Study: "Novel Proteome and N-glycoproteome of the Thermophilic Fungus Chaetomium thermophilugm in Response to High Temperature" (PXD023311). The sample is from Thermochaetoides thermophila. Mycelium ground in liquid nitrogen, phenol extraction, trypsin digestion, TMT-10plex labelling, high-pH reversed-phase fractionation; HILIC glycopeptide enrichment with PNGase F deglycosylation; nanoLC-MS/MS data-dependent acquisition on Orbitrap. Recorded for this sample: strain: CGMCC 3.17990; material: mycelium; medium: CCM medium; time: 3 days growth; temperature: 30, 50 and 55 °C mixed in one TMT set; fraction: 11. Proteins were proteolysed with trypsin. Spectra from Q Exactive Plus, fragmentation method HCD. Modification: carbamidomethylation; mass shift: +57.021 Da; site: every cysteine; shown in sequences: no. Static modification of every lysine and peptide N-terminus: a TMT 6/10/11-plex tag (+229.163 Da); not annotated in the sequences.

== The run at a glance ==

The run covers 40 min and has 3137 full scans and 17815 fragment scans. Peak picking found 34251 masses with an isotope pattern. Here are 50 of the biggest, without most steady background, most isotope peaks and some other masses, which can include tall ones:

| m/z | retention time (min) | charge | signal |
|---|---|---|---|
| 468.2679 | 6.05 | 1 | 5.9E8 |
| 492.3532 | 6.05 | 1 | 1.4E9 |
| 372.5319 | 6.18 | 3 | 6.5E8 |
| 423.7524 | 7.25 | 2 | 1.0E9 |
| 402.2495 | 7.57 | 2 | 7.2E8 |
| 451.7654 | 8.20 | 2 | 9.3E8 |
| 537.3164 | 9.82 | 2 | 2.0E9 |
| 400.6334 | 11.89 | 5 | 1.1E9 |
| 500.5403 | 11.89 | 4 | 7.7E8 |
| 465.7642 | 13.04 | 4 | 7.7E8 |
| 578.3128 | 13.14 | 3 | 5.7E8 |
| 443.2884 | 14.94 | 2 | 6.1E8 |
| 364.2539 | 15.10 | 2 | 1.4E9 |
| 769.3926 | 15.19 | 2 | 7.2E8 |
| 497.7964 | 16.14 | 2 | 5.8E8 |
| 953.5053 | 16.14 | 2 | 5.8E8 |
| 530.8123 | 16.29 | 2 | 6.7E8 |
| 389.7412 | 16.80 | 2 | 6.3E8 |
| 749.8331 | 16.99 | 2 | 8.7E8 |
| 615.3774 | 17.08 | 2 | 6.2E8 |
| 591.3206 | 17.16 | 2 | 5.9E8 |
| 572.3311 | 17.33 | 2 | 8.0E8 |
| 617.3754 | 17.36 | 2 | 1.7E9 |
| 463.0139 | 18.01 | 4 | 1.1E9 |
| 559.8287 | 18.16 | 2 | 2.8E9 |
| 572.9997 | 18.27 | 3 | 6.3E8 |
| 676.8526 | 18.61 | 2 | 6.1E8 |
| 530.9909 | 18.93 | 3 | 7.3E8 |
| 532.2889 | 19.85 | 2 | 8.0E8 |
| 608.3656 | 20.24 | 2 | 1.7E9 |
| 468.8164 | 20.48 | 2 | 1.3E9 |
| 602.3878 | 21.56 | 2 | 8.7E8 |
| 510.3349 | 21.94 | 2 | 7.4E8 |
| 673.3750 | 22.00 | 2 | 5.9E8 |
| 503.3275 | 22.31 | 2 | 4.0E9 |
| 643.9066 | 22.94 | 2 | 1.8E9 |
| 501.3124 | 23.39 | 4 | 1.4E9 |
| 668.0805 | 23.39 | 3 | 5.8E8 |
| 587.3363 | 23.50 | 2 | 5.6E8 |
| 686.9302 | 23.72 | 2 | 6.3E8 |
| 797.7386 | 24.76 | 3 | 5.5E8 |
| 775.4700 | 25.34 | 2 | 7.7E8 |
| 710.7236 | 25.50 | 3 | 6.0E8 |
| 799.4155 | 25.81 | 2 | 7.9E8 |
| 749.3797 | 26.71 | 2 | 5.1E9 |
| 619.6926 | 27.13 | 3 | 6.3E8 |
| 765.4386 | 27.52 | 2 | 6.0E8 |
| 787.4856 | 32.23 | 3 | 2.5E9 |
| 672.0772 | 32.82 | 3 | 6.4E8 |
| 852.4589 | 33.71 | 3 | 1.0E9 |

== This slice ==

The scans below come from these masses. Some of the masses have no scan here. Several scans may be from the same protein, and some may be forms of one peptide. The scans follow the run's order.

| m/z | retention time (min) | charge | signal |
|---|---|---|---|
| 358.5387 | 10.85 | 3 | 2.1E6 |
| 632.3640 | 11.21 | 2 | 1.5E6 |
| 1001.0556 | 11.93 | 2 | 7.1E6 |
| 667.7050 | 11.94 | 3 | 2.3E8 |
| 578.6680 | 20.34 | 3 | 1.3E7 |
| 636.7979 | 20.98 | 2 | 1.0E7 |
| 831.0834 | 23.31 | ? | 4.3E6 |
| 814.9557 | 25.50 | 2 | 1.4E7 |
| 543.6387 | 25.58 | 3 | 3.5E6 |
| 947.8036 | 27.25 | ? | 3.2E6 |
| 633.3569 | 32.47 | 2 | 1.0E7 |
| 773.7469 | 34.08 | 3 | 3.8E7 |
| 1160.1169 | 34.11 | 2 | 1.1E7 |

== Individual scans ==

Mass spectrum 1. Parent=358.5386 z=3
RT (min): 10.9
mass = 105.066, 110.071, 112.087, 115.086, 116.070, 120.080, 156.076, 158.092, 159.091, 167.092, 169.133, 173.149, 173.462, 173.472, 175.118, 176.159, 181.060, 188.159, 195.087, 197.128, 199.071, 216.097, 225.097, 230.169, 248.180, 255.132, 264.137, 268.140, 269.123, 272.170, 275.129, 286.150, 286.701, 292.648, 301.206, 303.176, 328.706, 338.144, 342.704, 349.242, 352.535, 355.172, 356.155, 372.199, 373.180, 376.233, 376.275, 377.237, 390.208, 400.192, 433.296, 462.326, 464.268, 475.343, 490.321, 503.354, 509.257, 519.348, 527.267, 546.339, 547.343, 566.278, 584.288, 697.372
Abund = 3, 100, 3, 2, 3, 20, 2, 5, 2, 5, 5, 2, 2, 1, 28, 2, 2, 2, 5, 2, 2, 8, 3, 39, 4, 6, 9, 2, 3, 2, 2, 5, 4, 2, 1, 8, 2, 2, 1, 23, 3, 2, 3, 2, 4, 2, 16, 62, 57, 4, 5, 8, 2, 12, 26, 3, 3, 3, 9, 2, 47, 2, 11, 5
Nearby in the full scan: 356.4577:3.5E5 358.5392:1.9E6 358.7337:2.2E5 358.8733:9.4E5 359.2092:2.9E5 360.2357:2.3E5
Match: FLGHSQR
Confidence in the match: 99%
Peak labels:
imm. H	110.071
b1	377.237
y3	390.208
b3	547.343
cleaved tag	230.169
y1	175.118
b2	490.321
a1	349.242
imm. F	120.080
y5	584.288
y4^2	264.137
y4	527.267
a2	462.326
internal-SQ	216.097
y2	303.176
y4-H2O^2	255.132
y6	697.372
internal-GH	195.087
y2-NH3	286.150
y1-NH3	158.092
internal-GH-CO	167.092
y3-NH3	373.180
imm. R-NH3	112.087
a3	519.348
prec-H2O^3	352.535
y4-H2O	509.257
internal-HS	225.097
y5-H2O	566.278
y5^2	292.648
y3-H2O	372.199
b4^2	342.704

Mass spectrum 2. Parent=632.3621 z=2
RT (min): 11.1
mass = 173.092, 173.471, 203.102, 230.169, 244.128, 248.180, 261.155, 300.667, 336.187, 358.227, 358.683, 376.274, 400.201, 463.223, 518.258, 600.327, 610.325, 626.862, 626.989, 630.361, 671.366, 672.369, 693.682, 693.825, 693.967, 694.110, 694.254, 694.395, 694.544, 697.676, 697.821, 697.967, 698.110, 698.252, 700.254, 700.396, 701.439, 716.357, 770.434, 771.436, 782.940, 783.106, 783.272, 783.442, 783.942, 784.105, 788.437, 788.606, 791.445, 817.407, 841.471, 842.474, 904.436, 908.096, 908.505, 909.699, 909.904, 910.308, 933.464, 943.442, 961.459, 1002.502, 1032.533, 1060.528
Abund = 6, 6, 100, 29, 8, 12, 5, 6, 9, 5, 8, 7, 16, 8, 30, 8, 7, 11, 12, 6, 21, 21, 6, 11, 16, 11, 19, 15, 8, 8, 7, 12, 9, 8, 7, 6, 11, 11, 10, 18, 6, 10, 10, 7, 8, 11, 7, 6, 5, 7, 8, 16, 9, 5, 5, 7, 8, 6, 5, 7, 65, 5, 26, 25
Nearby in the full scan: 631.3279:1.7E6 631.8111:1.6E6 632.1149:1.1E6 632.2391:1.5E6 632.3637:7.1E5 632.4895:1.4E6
Match: no confident match

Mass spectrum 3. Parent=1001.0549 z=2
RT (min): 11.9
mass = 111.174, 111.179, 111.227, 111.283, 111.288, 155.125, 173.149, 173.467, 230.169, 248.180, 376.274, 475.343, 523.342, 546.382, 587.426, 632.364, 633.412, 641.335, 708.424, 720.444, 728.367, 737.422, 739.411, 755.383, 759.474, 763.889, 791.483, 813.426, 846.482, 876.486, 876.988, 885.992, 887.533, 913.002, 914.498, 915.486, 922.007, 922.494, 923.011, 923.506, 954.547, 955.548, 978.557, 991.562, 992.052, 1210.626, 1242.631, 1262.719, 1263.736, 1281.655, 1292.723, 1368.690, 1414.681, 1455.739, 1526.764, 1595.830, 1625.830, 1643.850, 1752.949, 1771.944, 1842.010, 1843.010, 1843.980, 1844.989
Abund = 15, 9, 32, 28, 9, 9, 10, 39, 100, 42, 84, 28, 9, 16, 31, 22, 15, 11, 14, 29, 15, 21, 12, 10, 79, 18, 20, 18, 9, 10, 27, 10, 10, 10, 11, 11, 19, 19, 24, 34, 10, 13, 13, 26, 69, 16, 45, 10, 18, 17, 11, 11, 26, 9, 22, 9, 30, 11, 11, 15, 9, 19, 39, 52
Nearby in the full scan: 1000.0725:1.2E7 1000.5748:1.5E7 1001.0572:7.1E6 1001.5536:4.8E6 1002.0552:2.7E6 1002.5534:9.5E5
Match: KGDQCYASSAVK
Confidence in the match: 99%
Peak labels:
cleaved tag	230.169
y1	376.274
b3	759.474
prec-H2O^2	992.052
y9	1242.631
b1	587.426
b11	1625.830
y5	720.444
y2	475.343
y11	1414.681
b10	1526.764
y6	791.483
b11^2	813.426
b10^2	763.889
b7	1281.655
y3	546.382
b6	1210.626
y4	633.412
b9^2	728.367
b8	1368.690
b7^2	641.335
b4	887.533
y7	954.547
b9	1455.739

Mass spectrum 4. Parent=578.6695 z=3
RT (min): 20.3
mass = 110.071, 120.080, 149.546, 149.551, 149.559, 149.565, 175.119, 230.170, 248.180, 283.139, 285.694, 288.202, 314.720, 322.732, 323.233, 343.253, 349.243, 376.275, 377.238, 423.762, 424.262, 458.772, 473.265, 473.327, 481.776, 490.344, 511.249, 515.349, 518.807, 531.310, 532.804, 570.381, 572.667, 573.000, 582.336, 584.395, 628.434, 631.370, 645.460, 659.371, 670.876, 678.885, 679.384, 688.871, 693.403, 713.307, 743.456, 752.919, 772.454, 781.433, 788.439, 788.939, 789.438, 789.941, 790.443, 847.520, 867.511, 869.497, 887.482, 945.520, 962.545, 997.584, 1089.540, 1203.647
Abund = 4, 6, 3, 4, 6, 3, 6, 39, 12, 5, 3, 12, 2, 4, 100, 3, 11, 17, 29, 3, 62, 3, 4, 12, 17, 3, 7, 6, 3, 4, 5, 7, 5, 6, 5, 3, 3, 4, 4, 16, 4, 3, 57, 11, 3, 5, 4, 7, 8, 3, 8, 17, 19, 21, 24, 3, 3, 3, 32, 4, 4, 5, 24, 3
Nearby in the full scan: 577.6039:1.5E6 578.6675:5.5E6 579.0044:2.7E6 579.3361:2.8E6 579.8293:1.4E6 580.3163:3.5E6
Match: FPGQLN(deam)SDLRK
Confidence in the match: 99%
Peak labels:
y3^2	323.233
y5^2	424.262
y10^2	679.384
cleaved tag	230.170
b6	887.482
b1	377.238
b8	1089.540
y6^2	481.776
y1	376.275
b4	659.371
a1	349.243
b5	772.454
internal-PGQLN(deam)	511.249
prec-H2O^3 iso1	573.000
imm. F	120.080
y2-NH3	515.349
prec-H2O^3	572.667
internal-PGQ	283.139
y6	962.545
b3	531.310
y3	645.460
y4-NH3	743.456
y10-NH3^2	670.876
y6-NH3^2	473.265
y6-NH3	945.520
y5	847.520
y3-NH3	628.434
y3-NH3^2	314.720

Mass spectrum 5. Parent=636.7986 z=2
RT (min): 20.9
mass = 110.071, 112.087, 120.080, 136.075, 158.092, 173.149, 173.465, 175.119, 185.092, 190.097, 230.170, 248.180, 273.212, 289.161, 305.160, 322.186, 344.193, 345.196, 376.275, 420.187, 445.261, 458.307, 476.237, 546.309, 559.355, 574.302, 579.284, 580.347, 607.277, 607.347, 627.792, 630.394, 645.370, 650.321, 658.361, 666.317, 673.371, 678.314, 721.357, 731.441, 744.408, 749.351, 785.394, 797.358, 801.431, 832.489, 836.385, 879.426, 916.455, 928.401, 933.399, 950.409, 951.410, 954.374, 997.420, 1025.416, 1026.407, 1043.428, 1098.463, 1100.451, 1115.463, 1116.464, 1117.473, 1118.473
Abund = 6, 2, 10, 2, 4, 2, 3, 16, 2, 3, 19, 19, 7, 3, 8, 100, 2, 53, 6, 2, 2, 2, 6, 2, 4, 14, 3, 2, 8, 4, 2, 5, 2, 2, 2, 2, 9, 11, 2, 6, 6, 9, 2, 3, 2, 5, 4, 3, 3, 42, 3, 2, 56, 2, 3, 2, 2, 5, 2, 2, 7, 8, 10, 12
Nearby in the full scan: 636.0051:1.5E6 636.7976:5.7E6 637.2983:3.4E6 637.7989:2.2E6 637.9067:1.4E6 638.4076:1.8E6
Match: N(deam)MMAASDFR
Confidence in the match: 99%
Peak labels:
y2	322.186
b7	951.410
b1	345.196
y8	928.401
cleaved tag	230.170
y1	175.119
b4	678.314
imm. F	120.080
b5	749.351
y2-NH3	305.160
b3	607.277
b2	476.237
y1-NH3	158.092
b6	836.385
y7	797.358
b7-H2O	933.399
a3	579.284
prec-H2O^2	627.792
a4	650.321
imm. R-NH3	112.087
y6	666.317
y3-NH3	420.187
a5	721.357

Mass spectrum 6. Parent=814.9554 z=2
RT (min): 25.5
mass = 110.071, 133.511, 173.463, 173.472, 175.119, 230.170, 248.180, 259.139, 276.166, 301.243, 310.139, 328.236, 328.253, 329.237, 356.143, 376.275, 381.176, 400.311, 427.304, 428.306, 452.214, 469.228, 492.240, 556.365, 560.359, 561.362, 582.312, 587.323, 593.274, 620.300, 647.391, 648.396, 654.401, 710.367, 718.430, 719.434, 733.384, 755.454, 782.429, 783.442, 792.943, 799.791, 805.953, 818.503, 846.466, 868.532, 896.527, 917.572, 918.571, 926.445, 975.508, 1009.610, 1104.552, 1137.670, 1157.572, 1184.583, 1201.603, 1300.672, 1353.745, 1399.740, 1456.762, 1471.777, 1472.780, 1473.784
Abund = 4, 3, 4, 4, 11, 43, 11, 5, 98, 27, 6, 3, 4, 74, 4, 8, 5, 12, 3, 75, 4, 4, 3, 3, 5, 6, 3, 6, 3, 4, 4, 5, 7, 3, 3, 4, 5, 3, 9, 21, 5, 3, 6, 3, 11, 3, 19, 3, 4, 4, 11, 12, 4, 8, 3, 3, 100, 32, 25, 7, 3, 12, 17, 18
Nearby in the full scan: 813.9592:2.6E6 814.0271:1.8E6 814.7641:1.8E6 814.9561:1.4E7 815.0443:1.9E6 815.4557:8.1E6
Match: VVPEELLQTDTR
Confidence in the match: 99%
Peak labels:
y10	1201.603
y2	276.166
b2	428.306
b1	329.237
cleaved tag	230.170
y11	1300.672
a1	301.243
b10	1353.745
b5	783.442
b6	896.527
b7	1009.610
a2	400.311
y7	846.466
y8	975.508
y1	175.119
b8	1137.670
b4	654.401
prec-H2O^2	805.953
y2-NH3	259.139
y6	733.384
internal-PEEL	469.228
y9	1104.552
internal-PEE	356.143
y5	620.300
y10-NH3	1184.583
internal-PEELL	582.312
y4	492.240
internal-PEELLQ	710.367
a6	868.532

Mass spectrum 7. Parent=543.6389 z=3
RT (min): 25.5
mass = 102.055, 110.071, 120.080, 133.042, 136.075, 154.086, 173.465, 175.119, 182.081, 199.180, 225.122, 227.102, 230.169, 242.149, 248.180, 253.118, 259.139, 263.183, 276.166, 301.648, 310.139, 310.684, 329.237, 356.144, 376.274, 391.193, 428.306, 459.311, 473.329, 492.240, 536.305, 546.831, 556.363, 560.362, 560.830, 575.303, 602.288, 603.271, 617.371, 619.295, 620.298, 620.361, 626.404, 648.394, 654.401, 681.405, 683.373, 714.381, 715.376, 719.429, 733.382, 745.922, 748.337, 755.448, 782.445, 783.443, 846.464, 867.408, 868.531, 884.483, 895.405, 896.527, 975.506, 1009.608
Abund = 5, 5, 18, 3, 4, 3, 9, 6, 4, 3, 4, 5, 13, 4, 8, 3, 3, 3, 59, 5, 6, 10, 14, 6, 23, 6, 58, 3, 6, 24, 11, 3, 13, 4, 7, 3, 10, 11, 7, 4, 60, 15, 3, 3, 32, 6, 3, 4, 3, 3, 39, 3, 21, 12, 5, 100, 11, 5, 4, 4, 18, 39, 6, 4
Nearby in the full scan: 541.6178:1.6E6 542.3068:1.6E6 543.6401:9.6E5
Same neutral mass as scan 6, in a different charge state and at about the same time. Recurring here: scan 6's b7, y1, y2, y4, y5, y6, y7 and y8.
Match: VVPEELLQTDTR
Confidence in the match: 99%
Peak labels:
b5	783.443
y5	620.298
y2	276.166
b2	428.306
y6	733.382
b6	896.527
b4	654.401
y4	492.240
b1	329.237
cleaved tag	230.169
a5	755.448
y5-NH3	603.271
y7	846.464
y5-H2O	602.288
internal-PEE	356.144
y1	175.119
y8	975.506
y3	391.193
internal-PE	227.102
imm. E	102.055
y5-H2O^2	301.648
b7	1009.608
a6	868.531
internal-LQ	242.149
y6-H2O	715.376
y2-NH3	259.139
a4	626.404

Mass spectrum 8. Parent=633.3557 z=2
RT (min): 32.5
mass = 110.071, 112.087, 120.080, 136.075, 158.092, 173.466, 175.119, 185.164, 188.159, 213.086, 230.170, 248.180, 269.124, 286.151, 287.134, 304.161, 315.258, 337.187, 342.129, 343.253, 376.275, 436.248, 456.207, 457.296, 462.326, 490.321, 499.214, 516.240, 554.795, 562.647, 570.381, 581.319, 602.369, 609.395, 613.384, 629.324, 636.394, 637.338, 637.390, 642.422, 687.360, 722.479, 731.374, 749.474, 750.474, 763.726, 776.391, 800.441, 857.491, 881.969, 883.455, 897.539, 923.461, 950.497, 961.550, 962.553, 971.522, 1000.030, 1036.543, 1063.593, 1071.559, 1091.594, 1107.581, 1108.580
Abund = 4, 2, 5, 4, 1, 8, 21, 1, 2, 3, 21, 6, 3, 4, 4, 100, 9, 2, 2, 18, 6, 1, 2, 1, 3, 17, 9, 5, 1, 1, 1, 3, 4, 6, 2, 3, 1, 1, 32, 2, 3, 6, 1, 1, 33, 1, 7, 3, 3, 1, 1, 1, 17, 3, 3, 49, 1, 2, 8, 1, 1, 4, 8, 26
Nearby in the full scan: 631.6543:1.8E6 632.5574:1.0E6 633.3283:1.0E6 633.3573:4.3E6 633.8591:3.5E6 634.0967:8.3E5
Match: LFFLPDER
Confidence in the match: 99%
Peak labels:
y2	304.161
b6	962.553
b4	750.474
b3	637.390
cleaved tag	230.170
y1	175.119
b1	343.253
b2	490.321
y7	923.461
y4-NH3	499.214
a1	315.258
y6	776.391
a4	722.479
a3	609.395
y4	516.240
imm. F	120.080
b7	1091.594
y2-NH3	287.134
y2-H2O	286.151
y5	629.324
a2	462.326
internal-PD	213.086
internal-PDE	342.129
imm. R-NH3	112.087
y1-NH3	158.092
a7	1063.593

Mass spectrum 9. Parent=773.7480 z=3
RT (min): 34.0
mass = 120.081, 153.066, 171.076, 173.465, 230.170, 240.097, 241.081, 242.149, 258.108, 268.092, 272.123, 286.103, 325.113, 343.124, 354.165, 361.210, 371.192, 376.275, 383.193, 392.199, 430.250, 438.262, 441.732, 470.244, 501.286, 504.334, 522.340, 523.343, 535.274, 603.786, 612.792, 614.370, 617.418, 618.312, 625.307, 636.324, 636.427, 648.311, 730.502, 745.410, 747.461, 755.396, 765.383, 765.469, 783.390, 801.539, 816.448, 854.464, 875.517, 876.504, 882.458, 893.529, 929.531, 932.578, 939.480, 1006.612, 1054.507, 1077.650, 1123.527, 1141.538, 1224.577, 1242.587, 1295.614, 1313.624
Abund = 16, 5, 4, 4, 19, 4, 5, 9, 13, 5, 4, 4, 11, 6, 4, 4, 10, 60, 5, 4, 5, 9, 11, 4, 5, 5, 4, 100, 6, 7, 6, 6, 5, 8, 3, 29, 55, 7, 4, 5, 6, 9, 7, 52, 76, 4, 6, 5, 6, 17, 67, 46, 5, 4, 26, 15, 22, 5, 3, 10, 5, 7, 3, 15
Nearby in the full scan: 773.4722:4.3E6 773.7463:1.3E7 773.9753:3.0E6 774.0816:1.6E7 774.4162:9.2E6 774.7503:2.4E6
Match: MSSTFVGN(deam)STAIQELFK
Confidence in the match: 99%
Peak labels:
y2	523.343
b5	783.390
b6	882.458
y1	376.275
y3	636.427
y4	765.469
y5	893.529
b4	636.324
b7	939.480
b8	1054.507
cleaved tag	230.170
y5-NH3	876.504
imm. F	120.081
y6	1006.612
b11	1313.624
internal-QE	258.108
b9	1141.538
internal-IQE	371.192
y5-H2O^2	438.262
internal-IQ	242.149
a5	755.396
b4-H2O	618.312
b10	1242.587
b5-H2O	765.383
y4-H2O	747.461
y5-H2O	875.517
b3	535.274
a6	854.464
b10-H2O	1224.577
y7	1077.650
internal-VGN(deam)	272.123
internal-QE-H2O	240.097
b1	361.210
b11-H2O	1295.614
b9-H2O	1123.527

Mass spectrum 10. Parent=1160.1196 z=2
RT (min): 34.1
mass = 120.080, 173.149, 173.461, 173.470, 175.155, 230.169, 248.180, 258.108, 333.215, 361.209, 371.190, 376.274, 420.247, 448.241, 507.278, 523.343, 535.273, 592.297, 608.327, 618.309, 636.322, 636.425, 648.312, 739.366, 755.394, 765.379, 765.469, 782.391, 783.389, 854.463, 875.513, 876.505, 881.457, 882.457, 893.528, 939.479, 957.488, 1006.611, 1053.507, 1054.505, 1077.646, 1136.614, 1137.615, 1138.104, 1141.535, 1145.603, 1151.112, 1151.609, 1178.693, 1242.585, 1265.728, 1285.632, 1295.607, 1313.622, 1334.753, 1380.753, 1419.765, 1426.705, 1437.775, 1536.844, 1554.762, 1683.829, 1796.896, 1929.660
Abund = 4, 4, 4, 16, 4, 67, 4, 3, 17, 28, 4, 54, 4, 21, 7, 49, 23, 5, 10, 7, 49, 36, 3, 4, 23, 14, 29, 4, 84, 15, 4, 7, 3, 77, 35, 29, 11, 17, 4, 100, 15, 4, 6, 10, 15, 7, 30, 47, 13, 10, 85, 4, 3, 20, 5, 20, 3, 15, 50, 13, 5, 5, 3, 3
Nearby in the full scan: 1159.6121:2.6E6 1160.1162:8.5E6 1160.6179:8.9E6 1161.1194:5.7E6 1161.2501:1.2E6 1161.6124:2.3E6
Same neutral mass as scan 9, in a different charge state and at about the same time. The peaks in common include that scan's b11, y1, y2, y3, y4, y5, y6 and y7.
Match: MSSTFVGN(deam)STAIQELFK
Confidence in the match: 99%
Peak labels:
b8	1054.505
y9	1265.728
b5	783.389
b6	882.457
cleaved tag	230.169
y1	376.274
y11	1437.775
y2	523.343
b4	636.322
prec-NH3^2	1151.609
y3	636.425
y5	893.528
prec-H2O^2	1151.112
b7	939.479
y4	765.469
b1	361.209
a5	755.394
b3	535.273
b2	448.241
y10	1380.753
b11	1313.622
a1	333.215
y6	1006.611
y7	1077.646
b12	1426.705
a6	854.463
b9	1141.535
b5-H2O	765.379
y12	1536.844
y8	1178.693
a4	608.327
b10	1242.585
y5-NH3	876.505
b4-H2O	618.309
a3	507.278
b13	1554.762
a2	420.247
imm. F	120.080
internal-IQE	371.190
a11	1285.632
y5-H2O	875.513
internal-QE	258.108
y11-H2O	1419.765
b15	1796.896
b11-H2O	1295.607

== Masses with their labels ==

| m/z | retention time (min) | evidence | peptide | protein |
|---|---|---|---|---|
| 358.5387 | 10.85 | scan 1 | FLGHSQR | Uncharacterized protein (G0SGB2) |
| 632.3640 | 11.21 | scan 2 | unknown | - |
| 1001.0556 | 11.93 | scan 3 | KGDQCYASSAVK | Plasma membrane ATPase (G0S027) |
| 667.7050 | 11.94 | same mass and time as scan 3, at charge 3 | KGDQCYASSAVK | Plasma membrane ATPase (G0S027) |
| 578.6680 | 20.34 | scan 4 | FPGQLN(deam)SDLRK | Tubulin beta chain (G0SA54) |
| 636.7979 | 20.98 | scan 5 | N(deam)MMAASDFR | Tubulin beta chain (G0SA54) |
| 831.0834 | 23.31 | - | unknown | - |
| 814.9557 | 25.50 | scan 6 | VVPEELLQTDTR | Plasma membrane ATPase (G0S027) |
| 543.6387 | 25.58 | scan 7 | VVPEELLQTDTR | Plasma membrane ATPase (G0S027) |
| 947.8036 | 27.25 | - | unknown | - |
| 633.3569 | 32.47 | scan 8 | LFFLPDER | Uncharacterized protein (G0SGB2) |
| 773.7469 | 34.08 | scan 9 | MSSTFVGN(deam)STAIQELFK | Tubulin beta chain (G0SA54) |
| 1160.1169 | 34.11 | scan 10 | MSSTFVGN(deam)STAIQELFK | Tubulin beta chain (G0SA54) |

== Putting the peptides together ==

- Scans 1 and 8: 2 peptides of Uncharacterized protein (CTHT_0065700, G0SGB2, Chaetomium thermophilum). These scans cover residues 281-287 and 352-359 of its 369 residues.
- Scans 3, 6 and 7: 2 peptides of Plasma membrane ATPase (CTHT_0008510, G0S027, Chaetomium thermophilum). These scans cover residues 71-82 and 238-249 of its 917 residues.
- Scans 4, 5, 9 and 10: 3 peptides of Tubulin beta chain (CTHT_0041050, G0SA54, Chaetomium thermophilum). These scans cover residues 242-252, 298-306 and 363-379 of its 447 residues.